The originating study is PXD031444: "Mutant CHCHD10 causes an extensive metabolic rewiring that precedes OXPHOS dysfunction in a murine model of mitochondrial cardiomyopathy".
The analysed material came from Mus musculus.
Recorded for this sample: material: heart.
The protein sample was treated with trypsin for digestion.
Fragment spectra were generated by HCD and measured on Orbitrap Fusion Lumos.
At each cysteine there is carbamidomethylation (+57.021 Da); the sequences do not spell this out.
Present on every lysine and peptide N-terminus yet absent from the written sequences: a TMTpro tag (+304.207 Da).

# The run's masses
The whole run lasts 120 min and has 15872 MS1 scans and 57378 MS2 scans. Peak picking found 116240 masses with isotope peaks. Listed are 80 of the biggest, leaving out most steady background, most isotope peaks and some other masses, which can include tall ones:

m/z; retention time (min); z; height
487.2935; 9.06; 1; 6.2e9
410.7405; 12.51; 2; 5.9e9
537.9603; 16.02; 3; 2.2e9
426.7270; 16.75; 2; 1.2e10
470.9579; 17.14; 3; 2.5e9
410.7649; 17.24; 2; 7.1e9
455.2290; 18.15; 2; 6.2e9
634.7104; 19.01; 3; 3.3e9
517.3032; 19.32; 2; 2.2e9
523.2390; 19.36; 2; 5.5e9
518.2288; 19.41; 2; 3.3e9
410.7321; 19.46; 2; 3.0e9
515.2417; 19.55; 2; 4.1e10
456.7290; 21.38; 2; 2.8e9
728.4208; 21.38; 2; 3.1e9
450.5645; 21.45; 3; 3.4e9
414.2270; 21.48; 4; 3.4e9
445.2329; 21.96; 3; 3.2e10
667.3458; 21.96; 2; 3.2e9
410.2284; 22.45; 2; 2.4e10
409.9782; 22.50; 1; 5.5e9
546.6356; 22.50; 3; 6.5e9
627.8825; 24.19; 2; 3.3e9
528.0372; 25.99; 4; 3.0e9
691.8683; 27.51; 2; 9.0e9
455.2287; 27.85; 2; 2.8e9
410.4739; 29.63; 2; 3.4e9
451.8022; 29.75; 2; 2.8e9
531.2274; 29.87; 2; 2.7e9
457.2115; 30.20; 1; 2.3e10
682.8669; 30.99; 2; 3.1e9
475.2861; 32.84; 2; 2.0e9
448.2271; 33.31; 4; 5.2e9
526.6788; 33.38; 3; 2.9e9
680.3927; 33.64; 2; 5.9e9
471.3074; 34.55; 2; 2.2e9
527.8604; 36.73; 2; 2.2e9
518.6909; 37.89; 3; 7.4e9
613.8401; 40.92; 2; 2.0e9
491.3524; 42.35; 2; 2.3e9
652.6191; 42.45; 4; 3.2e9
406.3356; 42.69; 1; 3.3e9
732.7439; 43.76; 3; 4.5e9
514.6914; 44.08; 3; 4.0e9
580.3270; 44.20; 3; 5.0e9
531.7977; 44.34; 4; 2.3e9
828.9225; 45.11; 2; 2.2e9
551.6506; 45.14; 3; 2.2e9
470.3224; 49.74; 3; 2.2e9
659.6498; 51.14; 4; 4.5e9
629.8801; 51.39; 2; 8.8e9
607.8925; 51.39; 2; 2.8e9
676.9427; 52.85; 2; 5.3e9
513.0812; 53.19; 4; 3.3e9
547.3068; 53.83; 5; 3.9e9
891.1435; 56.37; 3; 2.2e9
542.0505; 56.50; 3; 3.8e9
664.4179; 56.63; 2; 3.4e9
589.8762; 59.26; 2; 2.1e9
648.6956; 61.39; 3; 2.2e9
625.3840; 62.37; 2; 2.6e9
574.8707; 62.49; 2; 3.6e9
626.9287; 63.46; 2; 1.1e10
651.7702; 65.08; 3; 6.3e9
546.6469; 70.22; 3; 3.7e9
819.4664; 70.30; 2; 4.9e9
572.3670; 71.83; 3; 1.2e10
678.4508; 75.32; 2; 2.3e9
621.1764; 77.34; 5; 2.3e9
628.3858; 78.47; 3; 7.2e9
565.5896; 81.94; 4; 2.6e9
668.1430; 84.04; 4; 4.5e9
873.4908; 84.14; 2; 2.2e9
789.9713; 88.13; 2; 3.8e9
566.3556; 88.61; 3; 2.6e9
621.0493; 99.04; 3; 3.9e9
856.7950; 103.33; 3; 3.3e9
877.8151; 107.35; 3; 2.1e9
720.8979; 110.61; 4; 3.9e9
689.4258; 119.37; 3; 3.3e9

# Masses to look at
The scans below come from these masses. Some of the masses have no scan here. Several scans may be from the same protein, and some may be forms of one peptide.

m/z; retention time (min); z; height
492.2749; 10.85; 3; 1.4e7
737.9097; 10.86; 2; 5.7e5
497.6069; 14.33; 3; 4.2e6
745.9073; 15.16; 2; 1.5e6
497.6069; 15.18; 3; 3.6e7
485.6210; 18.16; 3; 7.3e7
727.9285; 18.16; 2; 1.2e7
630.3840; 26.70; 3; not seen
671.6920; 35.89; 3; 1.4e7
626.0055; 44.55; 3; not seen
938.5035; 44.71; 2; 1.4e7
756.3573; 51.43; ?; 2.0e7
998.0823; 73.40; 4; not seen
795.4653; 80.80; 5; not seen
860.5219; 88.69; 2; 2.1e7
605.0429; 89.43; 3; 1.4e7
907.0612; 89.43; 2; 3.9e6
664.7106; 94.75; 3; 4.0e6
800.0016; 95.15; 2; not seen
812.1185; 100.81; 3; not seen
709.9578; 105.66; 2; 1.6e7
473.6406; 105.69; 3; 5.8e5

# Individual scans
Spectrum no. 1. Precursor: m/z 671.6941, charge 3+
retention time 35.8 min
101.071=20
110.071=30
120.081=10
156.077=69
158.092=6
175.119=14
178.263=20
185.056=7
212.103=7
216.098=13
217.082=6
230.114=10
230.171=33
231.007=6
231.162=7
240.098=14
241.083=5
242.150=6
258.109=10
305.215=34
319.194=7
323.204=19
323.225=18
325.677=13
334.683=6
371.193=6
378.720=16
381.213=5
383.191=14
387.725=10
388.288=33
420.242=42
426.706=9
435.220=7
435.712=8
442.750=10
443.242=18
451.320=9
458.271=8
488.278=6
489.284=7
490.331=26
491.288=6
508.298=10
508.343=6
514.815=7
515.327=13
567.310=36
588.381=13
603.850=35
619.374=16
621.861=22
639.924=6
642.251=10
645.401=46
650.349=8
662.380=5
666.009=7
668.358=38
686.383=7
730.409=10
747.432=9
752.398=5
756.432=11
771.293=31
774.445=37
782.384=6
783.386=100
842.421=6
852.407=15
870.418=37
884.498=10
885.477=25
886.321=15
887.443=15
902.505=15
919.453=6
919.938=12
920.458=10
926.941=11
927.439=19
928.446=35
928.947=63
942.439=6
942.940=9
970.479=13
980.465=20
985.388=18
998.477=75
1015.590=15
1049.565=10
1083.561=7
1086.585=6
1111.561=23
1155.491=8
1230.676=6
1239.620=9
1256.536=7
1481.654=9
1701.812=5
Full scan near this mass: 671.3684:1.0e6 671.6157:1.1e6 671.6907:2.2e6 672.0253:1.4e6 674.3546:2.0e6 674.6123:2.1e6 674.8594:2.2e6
Ion assignments:
  156.077 y1+
  588.381 y2+
  645.401 y3+
  323.204 y3++
  774.445 y4+
  387.725 y4++
  902.505 y5+
  1015.590 y6+
  508.298 y6++
  1230.676 y8+
  420.242 b1+
  567.310 b2+
  668.358 b3+
  783.386 b4+
  870.418 b5+
  998.477 b6+
  1111.561 b7+
  1239.620 b8+
  756.432 y4-H2O+
  378.720 y4-H2O++
  884.498 y5-H2O+
  885.477 y5-NH3+
  442.750 y5-H2O++
  443.242 y5-NH3++
  650.349 b3-H2O+
  852.407 b5-H2O+
  980.465 b6-H2O+
  842.421 a5+
  970.479 a6+
  1083.561 a7+
  666.009 prec-NH3+++
  216.098 internal SQ
  217.082 internal TD
  230.114 internal QE-CO
  240.098 internal QE-H2O
  242.150 internal QL
  258.109 internal QE
  371.193 internal LQE
  490.331 internal GK
  619.374 internal EGK
  747.432 internal QEGK
  101.071 imm. Q
  110.071 imm. H
  120.081 imm. F
  305.215 tag ion
Suggested sequence: DFTDSQLQEGKH (0.99)
Protein: Transgelin (Tagln, P37804)

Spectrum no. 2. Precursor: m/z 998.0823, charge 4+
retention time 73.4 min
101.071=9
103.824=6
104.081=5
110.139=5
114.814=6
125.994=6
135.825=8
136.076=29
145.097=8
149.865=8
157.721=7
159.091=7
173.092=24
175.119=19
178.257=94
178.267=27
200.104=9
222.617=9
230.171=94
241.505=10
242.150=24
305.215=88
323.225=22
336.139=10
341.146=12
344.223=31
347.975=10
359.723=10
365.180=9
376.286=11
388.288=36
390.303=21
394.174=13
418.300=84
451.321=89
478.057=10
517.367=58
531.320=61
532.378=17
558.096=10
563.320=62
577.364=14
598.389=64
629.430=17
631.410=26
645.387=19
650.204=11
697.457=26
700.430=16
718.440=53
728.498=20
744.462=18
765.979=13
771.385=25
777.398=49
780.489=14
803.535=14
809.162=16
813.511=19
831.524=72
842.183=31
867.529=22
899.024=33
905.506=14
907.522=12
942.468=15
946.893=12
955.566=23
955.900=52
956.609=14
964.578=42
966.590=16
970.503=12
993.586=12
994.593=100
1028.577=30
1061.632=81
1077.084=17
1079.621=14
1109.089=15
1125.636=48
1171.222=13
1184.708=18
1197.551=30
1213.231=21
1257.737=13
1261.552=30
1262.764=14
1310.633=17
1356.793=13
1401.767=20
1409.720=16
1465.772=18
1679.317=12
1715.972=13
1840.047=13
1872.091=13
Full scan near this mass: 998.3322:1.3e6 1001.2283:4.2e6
Ion assignments:
  451.321 y1+
  598.389 y2+
  697.457 y3+
  1028.577 y6+
  1125.636 y7+
  563.320 y7++
  1465.772 y10+
  1356.793 y16++
  418.300 b1+
  517.367 b2+
  631.410 b3+
  718.440 b4+
  831.524 b5+
  994.593 b6+
  899.024 b11++
  1213.231 b14++
  809.162 b14+++
  1262.764 b15++
  842.183 b15+++
  955.566 b18+++
  867.529 y5-CH4SO+
  964.578 y6-CH4SO+
  1061.632 y7-CH4SO+
  531.320 y7-CH4SO++
  1401.767 y10-CH4SO+
  700.430 b4-H2O+
  813.511 b5-H2O+
  390.303 a1+
  803.535 a5+
  966.590 a6+
  993.586 prec-H2O++++
  341.146 internal PEN
  577.364 internal GSK
  629.430 internal KPV
  728.498 internal PVKV
  136.076 imm. Y
  305.215 tag ion
  955.900 b18+++ M+1
Suggested sequence: LVNSLYPEGSKPVKVPENPPSM[Oxidation]VFK (0.99)
Protein: Transgelin (Tagln, P37804)

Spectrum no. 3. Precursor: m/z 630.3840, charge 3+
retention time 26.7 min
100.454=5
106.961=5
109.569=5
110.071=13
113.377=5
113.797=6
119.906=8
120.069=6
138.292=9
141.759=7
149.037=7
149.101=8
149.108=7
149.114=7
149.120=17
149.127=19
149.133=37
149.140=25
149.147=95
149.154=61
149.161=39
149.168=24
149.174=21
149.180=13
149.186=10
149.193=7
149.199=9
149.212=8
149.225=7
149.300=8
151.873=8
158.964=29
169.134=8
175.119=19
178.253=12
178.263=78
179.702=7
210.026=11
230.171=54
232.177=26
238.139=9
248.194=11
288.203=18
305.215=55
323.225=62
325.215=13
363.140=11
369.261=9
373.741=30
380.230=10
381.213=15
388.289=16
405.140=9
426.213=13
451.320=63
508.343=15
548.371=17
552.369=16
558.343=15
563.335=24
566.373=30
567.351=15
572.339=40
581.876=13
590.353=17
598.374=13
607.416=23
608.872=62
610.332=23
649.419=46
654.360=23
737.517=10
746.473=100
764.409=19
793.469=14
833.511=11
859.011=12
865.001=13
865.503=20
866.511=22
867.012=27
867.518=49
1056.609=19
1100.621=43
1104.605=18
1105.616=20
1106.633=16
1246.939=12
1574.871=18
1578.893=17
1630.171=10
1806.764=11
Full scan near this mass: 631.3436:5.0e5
Ion assignments:
  451.320 y1+
  552.369 y2+
  649.419 y3+
  325.215 y3++
  746.473 y4+
  373.741 y4++
  833.511 y5+
  737.517 b1+
  369.261 b1++
  572.339 b5++
  563.335 b5-H2O++
  305.215 tag ion
Suggested sequence: KMTSSPPTK (0.99)
Protein: G-rich sequence factor 1 (Grsf1, Q8C5Q4)

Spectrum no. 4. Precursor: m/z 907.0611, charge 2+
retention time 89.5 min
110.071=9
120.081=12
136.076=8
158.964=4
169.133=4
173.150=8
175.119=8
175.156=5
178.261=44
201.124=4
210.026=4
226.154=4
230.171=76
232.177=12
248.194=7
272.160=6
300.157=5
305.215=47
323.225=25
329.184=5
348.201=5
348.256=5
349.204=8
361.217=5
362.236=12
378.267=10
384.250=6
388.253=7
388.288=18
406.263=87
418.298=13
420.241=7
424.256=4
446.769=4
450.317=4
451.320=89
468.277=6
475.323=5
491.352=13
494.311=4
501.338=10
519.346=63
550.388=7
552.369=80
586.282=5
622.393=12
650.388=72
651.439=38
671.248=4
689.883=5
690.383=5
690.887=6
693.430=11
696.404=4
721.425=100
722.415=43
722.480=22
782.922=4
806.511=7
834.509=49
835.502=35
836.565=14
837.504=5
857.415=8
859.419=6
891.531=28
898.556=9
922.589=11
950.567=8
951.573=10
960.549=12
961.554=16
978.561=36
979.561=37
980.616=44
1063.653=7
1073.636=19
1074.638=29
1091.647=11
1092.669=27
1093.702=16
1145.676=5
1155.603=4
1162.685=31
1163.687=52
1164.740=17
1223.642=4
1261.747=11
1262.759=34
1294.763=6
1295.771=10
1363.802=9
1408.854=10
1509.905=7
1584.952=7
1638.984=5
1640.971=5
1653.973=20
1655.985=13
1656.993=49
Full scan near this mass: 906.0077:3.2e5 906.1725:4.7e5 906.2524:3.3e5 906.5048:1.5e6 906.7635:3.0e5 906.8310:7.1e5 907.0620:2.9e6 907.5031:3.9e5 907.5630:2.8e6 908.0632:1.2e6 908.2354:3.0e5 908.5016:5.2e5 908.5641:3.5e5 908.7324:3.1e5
Ion assignments:
  451.320 y1+
  552.369 y2+
  651.439 y3+
  722.480 y4+
  922.589 y6+
  1294.763 y10+
  406.263 b1+
  519.346 b2+
  650.388 b3+
  721.425 b4+
  834.509 b5+
  891.531 b6+
  978.561 b7+
  1091.647 b8+
  1162.685 b9+
  1261.747 b10+
  501.338 b2-H2O+
  960.549 b7-H2O+
  1073.636 b8-H2O+
  378.267 a1+
  491.352 a2+
  622.393 a3+
  693.430 a4+
  806.511 a5+
  950.567 a7+
  1063.653 a8+
  201.124 internal SL
  272.160 internal SLA
  329.184 internal ALGS
  305.215 tag ion
  979.561 b7+ M+1
Suggested sequence: TLMALGSLAVTK (0.99)
Protein: Transgelin (Tagln, P37804)

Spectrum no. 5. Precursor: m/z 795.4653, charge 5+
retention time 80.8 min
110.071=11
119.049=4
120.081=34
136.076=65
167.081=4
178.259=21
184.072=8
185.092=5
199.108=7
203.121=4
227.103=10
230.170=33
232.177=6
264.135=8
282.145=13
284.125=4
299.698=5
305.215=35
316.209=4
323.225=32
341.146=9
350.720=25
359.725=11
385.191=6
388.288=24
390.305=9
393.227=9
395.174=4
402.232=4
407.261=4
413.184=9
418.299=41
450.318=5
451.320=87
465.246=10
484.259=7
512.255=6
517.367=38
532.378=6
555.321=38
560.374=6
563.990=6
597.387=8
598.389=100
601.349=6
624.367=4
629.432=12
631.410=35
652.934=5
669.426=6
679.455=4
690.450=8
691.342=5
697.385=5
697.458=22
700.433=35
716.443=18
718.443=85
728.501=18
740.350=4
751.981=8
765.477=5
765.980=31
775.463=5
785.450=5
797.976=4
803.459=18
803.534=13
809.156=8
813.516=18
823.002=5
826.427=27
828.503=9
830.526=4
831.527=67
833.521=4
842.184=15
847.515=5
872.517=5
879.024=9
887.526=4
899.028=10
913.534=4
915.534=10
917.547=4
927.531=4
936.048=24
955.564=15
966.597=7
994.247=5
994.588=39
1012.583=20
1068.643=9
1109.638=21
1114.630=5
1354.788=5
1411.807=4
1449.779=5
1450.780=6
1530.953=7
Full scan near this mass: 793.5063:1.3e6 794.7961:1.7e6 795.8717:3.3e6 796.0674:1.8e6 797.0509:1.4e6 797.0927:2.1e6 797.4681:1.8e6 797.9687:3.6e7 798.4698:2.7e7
Compared with scan 2, the neutral mass is about 16.01 Da lighter. The peaks in common include that scan's b6+, b11++, b14+++, b15+++, b18+++, y1+, y2+ and y3+. Moved by the same mass, divided by the ion's charge: that scan's y6+ to 1012.583, y7+ to 1109.638, y7++ to 555.321, y10+ to 1449.779.
Ion assignments:
  451.320 y1+
  598.389 y2+
  299.698 y2++
  697.458 y3+
  828.503 y4+
  915.534 y5+
  1012.583 y6+
  1109.638 y7+
  555.321 y7++
  1449.779 y10+
  418.299 b1+
  517.367 b2+
  631.410 b3+
  718.443 b4+
  831.527 b5+
  994.588 b6+
  899.028 b11++
  809.156 b14+++
  842.184 b15+++
  917.547 b17+++
  955.564 b18+++
  700.433 b4-H2O+
  813.516 b5-H2O+
  390.305 a1+
  690.450 a4+
  803.534 a5+
  966.597 a6+
  167.081 internal PS-H2O
  185.092 internal PS
  199.108 internal PE-CO
  227.103 internal PE
  264.135 internal PPS-H2O
  282.145 internal PPS
  284.125 internal PEG
  341.146 internal PEN
  413.184 internal PPSM
  512.255 internal PPSMV
  532.378 internal VK
  629.432 internal KPV
  728.501 internal PVKV
  803.459 internal PEGSK
  120.081 imm. F
  136.076 imm. Y
  305.215 tag ion
  1450.780 y10+ M+1
Suggested sequence: LVNSLYPEGSKPVKVPENPPSMVFK (0.99)
Protein: Transgelin (Tagln, P37804)

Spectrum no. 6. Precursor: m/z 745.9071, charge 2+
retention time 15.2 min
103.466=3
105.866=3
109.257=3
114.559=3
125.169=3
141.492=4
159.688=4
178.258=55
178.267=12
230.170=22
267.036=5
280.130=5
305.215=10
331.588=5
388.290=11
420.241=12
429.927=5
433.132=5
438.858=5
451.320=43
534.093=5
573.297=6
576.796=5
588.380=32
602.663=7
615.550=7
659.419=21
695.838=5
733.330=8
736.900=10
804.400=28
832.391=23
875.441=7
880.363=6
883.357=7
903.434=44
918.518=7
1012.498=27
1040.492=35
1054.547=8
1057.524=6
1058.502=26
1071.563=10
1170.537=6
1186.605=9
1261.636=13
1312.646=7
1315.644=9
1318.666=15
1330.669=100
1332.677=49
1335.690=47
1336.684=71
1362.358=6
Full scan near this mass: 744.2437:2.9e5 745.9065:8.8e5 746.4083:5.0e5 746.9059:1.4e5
Ion assignments:
  451.320 y1+
  588.380 y2+
  659.419 y3+
  918.518 y5+
  1071.563 y6+
  420.241 b1+
  573.297 b2+
  733.330 b3+
  832.391 b4+
  903.434 b5+
  1040.492 b6+
  1054.547 y6-NH3+
  804.400 a4+
  875.441 a5+
  1012.498 a6+
  736.900 prec-H2O++
  305.215 tag ion
Suggested sequence: DH[Oxidation]CVAHK (0.90)
Protein: Cytochrome b-c1 complex subunit 6, mitochondrial (Uqcrh, P99028)

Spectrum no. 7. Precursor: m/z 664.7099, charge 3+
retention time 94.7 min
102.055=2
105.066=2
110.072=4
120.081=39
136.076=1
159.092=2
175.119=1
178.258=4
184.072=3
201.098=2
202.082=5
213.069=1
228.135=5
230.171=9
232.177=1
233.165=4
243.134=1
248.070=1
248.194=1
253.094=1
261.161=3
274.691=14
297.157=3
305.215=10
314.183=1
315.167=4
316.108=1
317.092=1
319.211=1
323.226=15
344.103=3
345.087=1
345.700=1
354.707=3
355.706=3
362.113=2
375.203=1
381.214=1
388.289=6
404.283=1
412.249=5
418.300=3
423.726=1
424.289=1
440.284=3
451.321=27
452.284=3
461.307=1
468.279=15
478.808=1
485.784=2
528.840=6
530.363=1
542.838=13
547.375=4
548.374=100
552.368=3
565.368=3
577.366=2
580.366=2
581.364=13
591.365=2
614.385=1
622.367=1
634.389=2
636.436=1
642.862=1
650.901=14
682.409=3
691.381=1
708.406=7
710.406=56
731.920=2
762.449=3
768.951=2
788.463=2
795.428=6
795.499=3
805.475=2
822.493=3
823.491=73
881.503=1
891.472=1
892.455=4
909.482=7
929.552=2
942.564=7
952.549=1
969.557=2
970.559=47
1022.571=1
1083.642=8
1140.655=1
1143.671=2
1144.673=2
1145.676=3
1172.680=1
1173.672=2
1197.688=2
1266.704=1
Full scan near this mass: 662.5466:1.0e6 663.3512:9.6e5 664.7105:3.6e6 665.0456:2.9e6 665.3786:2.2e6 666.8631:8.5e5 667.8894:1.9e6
Ion assignments:
  451.321 y1+
  548.374 y2+
  274.691 y2++
  708.406 y3+
  354.707 y3++
  909.482 y5+
  1022.571 y6+
  468.279 b1+
  581.364 b2+
  710.406 b3+
  823.491 b4+
  970.559 b5+
  1083.642 b6+
  1197.688 b7+
  530.363 y2-H2O+
  691.381 y3-NH3+
  891.472 y5-H2O+
  892.455 y5-NH3+
  805.475 b4-H2O+
  952.549 b5-H2O+
  1266.704 b8-H2O+
  440.284 a1+
  682.409 a3+
  795.499 a4+
  942.564 a5+
  184.072 internal NS-H2O
  202.082 internal NS
  228.135 internal LN
  233.165 internal LF-CO
  243.134 internal IE
  248.070 internal SC
  261.161 internal LF
  297.157 internal LNS-H2O
  315.167 internal LNS
  344.103 internal NSC-H2O
  362.113 internal NSC
  375.203 internal FLN
  102.055 imm. E
  120.081 imm. F
  136.076 imm. Y
  305.215 tag ion
Suggested sequence: YIELFLNSCPK (0.99)
Protein: G-rich sequence factor 1 (Grsf1, Q8C5Q4)

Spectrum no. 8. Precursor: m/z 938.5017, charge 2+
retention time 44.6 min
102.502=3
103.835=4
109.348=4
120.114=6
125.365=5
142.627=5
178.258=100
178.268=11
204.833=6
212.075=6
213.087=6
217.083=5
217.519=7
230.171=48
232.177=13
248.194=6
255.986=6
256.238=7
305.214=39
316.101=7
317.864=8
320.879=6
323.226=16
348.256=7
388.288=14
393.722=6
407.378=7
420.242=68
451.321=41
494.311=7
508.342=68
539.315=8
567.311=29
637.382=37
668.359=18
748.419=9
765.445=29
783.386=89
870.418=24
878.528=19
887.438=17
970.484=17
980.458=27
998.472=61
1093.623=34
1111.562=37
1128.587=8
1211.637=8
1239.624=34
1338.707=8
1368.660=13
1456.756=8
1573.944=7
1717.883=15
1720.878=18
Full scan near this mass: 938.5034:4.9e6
Against scan 1, the neutral mass is about 137.07 Da lighter. The peaks in common include scan 1's b1+, b2+, b3+, b4+, b5+, b6+, b7+ and b8+. Shifted by that mass: that scan's y2+ to 451.321 (y1+ here), y3+ to 508.342 (y2+ here), y4+ to 637.382 (y3+ here), y5+ to 765.445 (y4+ here), y6+ to 878.528 (y5+ here).
Ion assignments:
  451.321 y1+
  508.342 y2+
  637.382 y3+
  765.445 y4+
  878.528 y5+
  1093.623 y7+
  1456.756 y10+
  420.242 b1+
  567.311 b2+
  668.359 b3+
  783.386 b4+
  870.418 b5+
  998.472 b6+
  1111.562 b7+
  1239.624 b8+
  1368.660 b9+
  748.419 y4-NH3+
  980.458 b6-H2O+
  539.315 a2+
  970.484 a6+
  217.083 internal TD
  305.214 tag ion
Suggested sequence: DFTDSQLQEGK (0.99)
Protein: Transgelin (Tagln, P37804)

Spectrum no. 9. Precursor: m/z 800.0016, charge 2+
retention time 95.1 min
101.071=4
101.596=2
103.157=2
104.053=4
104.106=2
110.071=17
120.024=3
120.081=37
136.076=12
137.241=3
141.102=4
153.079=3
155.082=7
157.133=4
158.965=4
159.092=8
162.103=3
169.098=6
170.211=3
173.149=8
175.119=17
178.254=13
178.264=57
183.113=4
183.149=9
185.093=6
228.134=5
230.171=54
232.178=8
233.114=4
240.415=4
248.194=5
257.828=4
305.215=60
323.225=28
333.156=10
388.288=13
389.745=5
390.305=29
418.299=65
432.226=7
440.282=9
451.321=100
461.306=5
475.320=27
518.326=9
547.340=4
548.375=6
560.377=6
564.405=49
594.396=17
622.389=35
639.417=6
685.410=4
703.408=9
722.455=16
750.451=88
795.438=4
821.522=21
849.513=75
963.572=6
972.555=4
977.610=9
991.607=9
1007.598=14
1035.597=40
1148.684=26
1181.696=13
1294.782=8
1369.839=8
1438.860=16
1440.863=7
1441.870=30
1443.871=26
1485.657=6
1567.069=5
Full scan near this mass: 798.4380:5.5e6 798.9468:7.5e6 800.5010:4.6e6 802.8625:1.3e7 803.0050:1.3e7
Ion assignments:
  451.321 y1+
  564.405 y2+
  977.610 y5+
  1181.696 y7+
  418.299 b1+
  475.320 b2+
  622.389 b3+
  750.451 b4+
  849.513 b5+
  1035.597 b6+
  1148.684 b7+
  390.305 a1+
  594.396 a3+
  722.455 a4+
  821.522 a5+
  1007.598 a6+
  228.134 internal QV
  333.156 internal GFQ
  432.226 internal GFQV
  101.071 imm. Q
  120.081 imm. F
  159.092 imm. W
  305.215 tag ion
Suggested sequence: LGFQVWLK (0.99)
Protein: Transgelin (Tagln, P37804)

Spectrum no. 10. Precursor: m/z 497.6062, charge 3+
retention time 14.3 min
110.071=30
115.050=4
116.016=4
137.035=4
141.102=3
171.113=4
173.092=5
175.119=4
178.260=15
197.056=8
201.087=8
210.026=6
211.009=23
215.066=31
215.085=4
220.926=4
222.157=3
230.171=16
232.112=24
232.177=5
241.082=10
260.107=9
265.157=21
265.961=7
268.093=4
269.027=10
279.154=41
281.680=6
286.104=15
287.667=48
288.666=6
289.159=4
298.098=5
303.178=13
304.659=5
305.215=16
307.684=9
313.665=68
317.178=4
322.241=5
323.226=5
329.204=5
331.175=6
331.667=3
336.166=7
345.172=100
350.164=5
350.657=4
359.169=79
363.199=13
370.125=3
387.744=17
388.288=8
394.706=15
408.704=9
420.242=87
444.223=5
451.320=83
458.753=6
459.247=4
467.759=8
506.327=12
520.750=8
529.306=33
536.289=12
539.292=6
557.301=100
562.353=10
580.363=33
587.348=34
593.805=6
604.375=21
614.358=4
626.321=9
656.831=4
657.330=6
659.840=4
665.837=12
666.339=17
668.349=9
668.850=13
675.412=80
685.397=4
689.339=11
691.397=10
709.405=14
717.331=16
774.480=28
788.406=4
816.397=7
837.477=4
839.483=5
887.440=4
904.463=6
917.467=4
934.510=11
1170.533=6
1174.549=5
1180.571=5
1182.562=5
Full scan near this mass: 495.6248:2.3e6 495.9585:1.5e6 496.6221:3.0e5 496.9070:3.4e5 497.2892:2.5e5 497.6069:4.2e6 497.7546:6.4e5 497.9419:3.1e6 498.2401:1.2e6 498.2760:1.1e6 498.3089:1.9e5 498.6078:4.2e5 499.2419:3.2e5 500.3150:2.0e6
Ion assignments:
  451.320 y1+
  604.375 y2+
  675.412 y3+
  774.480 y4+
  387.744 y4++
  934.510 y5+
  467.759 y5++
  536.289 y6++
  420.242 b1+
  557.301 b2+
  279.154 b2++
  717.331 b3+
  359.169 b3++
  816.397 b4+
  408.704 b4++
  887.440 b5+
  444.223 b5++
  520.750 b6++
  587.348 y2-NH3+
  459.247 y5-NH3++
  539.292 b2-H2O+
  350.164 b3-H2O++
  529.306 a2+
  689.339 a3+
  788.406 a4+
  171.113 internal VA
  232.112 internal CV-CO
  260.107 internal CV
  298.098 internal HC
  110.071 imm. H
  305.215 tag ion
Suggested sequence: DHCVAH[Oxidation]K (0.90)
Protein: Cytochrome b-c1 complex subunit 6, mitochondrial (Uqcrh, P99028)

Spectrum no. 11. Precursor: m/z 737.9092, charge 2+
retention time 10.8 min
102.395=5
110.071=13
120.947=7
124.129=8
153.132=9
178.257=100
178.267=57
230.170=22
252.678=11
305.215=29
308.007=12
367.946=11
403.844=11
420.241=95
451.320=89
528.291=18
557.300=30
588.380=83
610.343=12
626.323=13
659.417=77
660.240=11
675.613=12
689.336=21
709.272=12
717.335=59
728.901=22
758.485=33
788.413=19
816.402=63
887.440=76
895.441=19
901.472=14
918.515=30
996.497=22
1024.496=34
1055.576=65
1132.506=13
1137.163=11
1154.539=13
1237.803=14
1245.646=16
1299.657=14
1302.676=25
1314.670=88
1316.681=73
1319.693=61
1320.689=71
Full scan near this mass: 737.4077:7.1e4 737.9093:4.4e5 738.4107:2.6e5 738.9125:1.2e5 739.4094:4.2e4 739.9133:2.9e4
Compared with scan 10, this peptide measures about 15.99 Da lighter. Shared peaks include scan 10's b1+, b2+, b3+, b4+, b5+ and y1+. Shifted by that mass, divided by the ion's charge: scan 10's y2+ to 588.380, y3+ to 659.417, y4+ to 758.485, y5+ to 918.515, y6++ to 528.291.
Ion assignments:
  451.320 y1+
  588.380 y2+
  659.417 y3+
  758.485 y4+
  918.515 y5+
  1055.576 y6+
  528.291 y6++
  420.241 b1+
  557.300 b2+
  717.335 b3+
  816.402 b4+
  887.440 b5+
  1024.496 b6+
  689.336 a3+
  996.497 a6+
  728.901 prec-H2O++
  110.071 imm. H
  305.215 tag ion
Suggested sequence: DHCVAHK (0.99)
Protein: Cytochrome b-c1 complex subunit 6, mitochondrial (Uqcrh, P99028)

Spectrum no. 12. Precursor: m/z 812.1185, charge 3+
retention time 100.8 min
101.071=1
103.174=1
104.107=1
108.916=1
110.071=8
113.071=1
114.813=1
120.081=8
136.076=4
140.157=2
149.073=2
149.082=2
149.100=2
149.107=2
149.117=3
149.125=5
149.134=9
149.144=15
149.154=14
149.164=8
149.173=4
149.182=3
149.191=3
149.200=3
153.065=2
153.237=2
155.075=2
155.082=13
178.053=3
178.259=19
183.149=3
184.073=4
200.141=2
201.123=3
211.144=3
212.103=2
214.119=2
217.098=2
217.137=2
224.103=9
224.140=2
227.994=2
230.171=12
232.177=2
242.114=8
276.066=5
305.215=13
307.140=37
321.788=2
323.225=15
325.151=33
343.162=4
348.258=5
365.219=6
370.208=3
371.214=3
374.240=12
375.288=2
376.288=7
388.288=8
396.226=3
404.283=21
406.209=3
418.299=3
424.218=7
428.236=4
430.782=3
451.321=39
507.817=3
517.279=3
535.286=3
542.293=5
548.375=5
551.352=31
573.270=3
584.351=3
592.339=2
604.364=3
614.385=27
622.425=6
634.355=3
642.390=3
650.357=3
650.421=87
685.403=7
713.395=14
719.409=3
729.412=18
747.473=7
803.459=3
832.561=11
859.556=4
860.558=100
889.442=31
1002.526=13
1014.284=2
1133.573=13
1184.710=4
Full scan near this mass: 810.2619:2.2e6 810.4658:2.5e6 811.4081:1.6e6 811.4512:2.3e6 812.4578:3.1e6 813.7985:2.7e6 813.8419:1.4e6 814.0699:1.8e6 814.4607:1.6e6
Ion assignments:
  451.321 y1+
  614.385 y2+
  729.412 y3+
  889.442 y4+
  1002.526 y5+
  1133.573 y6+
  404.283 b1+
  551.352 b2+
  650.421 b3+
  747.473 b4+
  860.558 b5+
  1184.710 b9-H2O+
  376.288 a1+
  622.425 a3+
  832.561 a5+
  155.082 internal PG
  183.149 internal PL-CO
  201.123 internal TV
  211.144 internal PL
  224.103 internal PGS-H2O
  242.114 internal PGS
  276.066 internal CD
  343.162 internal PGST
  365.219 internal PLPG
  573.270 internal PGSTVM
  120.081 imm. F
  136.076 imm. Y
  305.215 tag ion
Suggested sequence: VFVPLPGSTVMLCDYK (0.99)
Protein: Protein odr-4 homolog (Odr4, Q4PJX1)

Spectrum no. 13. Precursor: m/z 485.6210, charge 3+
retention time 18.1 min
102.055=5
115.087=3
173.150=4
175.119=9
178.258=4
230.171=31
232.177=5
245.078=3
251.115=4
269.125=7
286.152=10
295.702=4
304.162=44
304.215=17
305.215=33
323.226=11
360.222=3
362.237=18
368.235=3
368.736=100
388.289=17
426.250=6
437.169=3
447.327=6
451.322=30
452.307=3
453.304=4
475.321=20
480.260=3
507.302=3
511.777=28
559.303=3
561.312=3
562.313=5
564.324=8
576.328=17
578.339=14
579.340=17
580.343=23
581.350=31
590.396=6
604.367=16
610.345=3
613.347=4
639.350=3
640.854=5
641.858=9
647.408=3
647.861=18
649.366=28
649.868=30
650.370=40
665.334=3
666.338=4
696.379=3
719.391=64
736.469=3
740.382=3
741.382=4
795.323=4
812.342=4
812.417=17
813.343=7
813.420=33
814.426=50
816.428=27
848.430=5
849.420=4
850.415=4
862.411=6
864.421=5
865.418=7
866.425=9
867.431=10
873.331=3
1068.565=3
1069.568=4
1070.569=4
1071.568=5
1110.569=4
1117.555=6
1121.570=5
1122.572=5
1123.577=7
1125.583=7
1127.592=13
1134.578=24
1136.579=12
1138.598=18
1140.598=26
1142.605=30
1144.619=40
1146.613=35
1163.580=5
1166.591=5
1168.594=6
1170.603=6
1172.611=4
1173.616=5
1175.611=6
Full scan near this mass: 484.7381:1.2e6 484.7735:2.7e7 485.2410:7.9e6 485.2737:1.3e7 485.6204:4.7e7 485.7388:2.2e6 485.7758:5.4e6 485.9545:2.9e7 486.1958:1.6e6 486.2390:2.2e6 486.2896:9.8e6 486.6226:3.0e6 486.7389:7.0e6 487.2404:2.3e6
Ion assignments:
  451.322 y1+
  304.215 y2++
  736.469 y3+
  368.736 y3++
  426.250 y4++
  362.237 b1+
  475.321 b2+
  604.367 b3+
  719.391 b4+
  848.430 b5+
  590.396 y2-NH3+
  295.702 y2-NH3++
  360.222 y3-NH3++
  447.327 a2+
  102.055 imm. E
  305.215 tag ion
Suggested sequence: GLEDERK (0.99)
Protein: Cytochrome b-c1 complex subunit 6, mitochondrial (Uqcrh, P99028)

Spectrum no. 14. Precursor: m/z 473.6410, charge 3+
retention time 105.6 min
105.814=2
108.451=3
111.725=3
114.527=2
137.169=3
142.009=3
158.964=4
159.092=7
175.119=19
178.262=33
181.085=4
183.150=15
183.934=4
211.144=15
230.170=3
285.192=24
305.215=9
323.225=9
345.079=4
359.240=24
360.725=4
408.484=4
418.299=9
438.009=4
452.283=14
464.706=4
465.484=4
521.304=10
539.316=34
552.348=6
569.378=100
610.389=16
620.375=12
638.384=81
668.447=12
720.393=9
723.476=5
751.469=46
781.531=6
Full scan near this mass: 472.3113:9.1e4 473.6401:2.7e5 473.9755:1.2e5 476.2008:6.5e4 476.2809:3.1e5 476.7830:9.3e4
Ion assignments:
  175.119 y1+
  359.240 y3+
  569.378 y5+
  285.192 y5++
  668.447 y6+
  781.531 y7+
  452.283 b1+
  539.316 b2+
  638.384 b3+
  751.469 b4+
  552.348 y5-NH3+
  521.304 b2-H2O+
  620.375 b3-H2O+
  610.389 a3+
  723.476 a4+
  183.150 internal PL-CO
  211.144 internal PL
  305.215 tag ion
Suggested sequence: FSVLVPLLAR (0.99)
Protein: Peroxisomal coenzyme A diphosphatase NUDT7 (Nudt7, Q99P30)

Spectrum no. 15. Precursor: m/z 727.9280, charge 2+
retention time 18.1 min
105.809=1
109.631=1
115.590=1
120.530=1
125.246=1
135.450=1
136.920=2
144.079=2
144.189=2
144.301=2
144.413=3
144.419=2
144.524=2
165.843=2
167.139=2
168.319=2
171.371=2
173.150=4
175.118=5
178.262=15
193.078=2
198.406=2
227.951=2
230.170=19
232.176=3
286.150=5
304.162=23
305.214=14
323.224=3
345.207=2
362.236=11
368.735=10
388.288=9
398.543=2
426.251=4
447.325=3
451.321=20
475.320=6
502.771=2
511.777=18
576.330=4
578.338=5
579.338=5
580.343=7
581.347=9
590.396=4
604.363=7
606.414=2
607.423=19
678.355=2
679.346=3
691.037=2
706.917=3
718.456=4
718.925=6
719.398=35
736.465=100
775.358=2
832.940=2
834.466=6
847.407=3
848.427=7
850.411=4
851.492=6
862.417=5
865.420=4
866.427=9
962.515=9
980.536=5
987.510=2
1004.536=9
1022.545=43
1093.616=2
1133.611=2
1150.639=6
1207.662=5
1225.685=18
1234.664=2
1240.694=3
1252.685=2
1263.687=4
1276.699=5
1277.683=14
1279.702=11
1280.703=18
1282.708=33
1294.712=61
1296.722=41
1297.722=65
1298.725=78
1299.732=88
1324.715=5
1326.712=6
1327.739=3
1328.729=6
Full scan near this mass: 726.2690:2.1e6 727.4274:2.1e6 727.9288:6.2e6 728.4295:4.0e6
The same neutral mass as scan 13, at another charge and at about the same time. The peaks in common include that scan's b1+, b2+, b3+, b4+, b5+, y1+, y3+ and y4++.
Ion assignments:
  451.321 y1+
  607.423 y2+
  736.465 y3+
  851.492 y4+
  426.251 y4++
  980.536 y5+
  1093.616 y6+
  362.236 b1+
  475.320 b2+
  604.363 b3+
  719.398 b4+
  848.427 b5+
  1004.536 b6+
  502.771 b6++
  590.396 y2-NH3+
  718.456 y3-H2O+
  834.466 y4-NH3+
  987.510 b6-NH3+
  447.325 a2+
  718.925 prec-H2O++
  305.214 tag ion
Suggested sequence: GLEDERK (0.99)
Protein: Cytochrome b-c1 complex subunit 6, mitochondrial (Uqcrh, P99028)

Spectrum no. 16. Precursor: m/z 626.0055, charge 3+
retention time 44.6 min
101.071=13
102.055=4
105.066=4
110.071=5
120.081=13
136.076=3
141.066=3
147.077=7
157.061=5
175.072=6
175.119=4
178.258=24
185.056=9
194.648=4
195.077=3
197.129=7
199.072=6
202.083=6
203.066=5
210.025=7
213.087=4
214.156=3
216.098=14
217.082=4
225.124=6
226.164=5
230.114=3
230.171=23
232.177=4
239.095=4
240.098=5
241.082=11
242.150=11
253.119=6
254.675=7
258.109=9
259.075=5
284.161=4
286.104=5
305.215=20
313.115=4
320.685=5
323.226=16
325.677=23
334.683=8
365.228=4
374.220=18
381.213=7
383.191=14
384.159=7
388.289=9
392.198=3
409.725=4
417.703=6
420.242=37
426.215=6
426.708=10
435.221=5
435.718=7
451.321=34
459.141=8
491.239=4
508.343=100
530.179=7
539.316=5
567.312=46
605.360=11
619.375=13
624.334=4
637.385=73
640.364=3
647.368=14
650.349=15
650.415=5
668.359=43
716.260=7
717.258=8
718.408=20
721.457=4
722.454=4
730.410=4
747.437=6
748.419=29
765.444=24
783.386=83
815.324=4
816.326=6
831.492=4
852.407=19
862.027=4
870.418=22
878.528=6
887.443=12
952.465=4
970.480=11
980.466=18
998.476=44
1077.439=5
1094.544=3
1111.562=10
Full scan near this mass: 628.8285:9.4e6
Same neutral mass as scan 8, in a different charge state and at about the same time. Shared peaks include that scan's b5+, b6+, b7+, y1+, y2+, y3+, y4+ and y5+.
Ion assignments:
  451.321 y1+
  226.164 y1++
  508.343 y2+
  254.675 y2++
  637.385 y3+
  765.444 y4+
  878.528 y5+
  420.242 b1+
  567.312 b2+
  668.359 b3+
  783.386 b4+
  870.418 b5+
  998.476 b6+
  1111.562 b7+
  619.375 y3-H2O+
  747.437 y4-H2O+
  748.419 y4-NH3+
  374.220 y4-H2O++
  650.349 b3-H2O+
  852.407 b5-H2O+
  980.466 b6-H2O+
  1094.544 b7-NH3+
  539.316 a2+
  640.364 a3+
  970.480 a6+
  175.072 internal DS-CO
  185.056 internal DS-H2O
  199.072 internal TD-H2O
  203.066 internal DS
  214.156 internal QL-CO
  216.098 internal SQ
  217.082 internal TD
  230.114 internal QE-CO
  240.098 internal QE-H2O
  242.150 internal QL
  258.109 internal QE
  101.071 imm. Q
  102.055 imm. E
  120.081 imm. F
  305.215 tag ion
Suggested sequence: DFTDSQLQEGK (0.99)
Protein: Transgelin (Tagln, P37804)

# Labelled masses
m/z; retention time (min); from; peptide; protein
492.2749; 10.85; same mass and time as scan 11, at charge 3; DHCVAHK; Uqcrh
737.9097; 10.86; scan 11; DHCVAHK; Uqcrh
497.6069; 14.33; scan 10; DHCVAH[Oxidation]K; Uqcrh
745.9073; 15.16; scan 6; DH[Oxidation]CVAHK; Uqcrh
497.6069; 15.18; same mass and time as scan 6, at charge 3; DH[Oxidation]CVAHK; Uqcrh
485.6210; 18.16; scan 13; GLEDERK; Uqcrh
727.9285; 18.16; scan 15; GLEDERK; Uqcrh
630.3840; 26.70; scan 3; KMTSSPPTK; Grsf1
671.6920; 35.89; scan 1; DFTDSQLQEGKH; Tagln
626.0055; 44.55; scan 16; DFTDSQLQEGK; Tagln
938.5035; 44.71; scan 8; DFTDSQLQEGK; Tagln
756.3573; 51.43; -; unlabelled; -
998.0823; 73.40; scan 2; LVNSLYPEGSKPVKVPENPPSM[Oxidation]VFK; Tagln
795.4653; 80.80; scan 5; LVNSLYPEGSKPVKVPENPPSMVFK; Tagln
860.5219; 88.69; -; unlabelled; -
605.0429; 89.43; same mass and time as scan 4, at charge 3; TLMALGSLAVTK; Tagln
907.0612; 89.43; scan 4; TLMALGSLAVTK; Tagln
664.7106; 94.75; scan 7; YIELFLNSCPK; Grsf1
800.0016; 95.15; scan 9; LGFQVWLK; Tagln
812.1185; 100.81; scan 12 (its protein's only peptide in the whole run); VFVPLPGSTVMLCDYK; Odr4 (rests on one peptide)
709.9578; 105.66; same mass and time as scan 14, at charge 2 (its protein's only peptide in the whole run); FSVLVPLLAR; Nudt7 (rests on one peptide)
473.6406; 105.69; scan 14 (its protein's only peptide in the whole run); FSVLVPLLAR; Nudt7 (rests on one peptide)

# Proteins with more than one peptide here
- Scans 1, 2, 4, 5, 8, 9 and 16: 5 peptides of Transgelin (Tagln, P37804). These scans cover residues 50-57, 65-89, 129-140 and 162-173 of its 201 residues.
- Scans 3 and 7: 2 peptides of G-rich sequence factor 1 (Grsf1, Q8C5Q4). These scans cover residues 339-347 and 467-477 of its 479 residues.
- Scans 6, 10, 11, 13 and 15: 2 peptides of Cytochrome b-c1 complex subunit 6, mitochondrial (Uqcrh, P99028). These scans cover residues 2-8 and 77-83 of its 89 residues.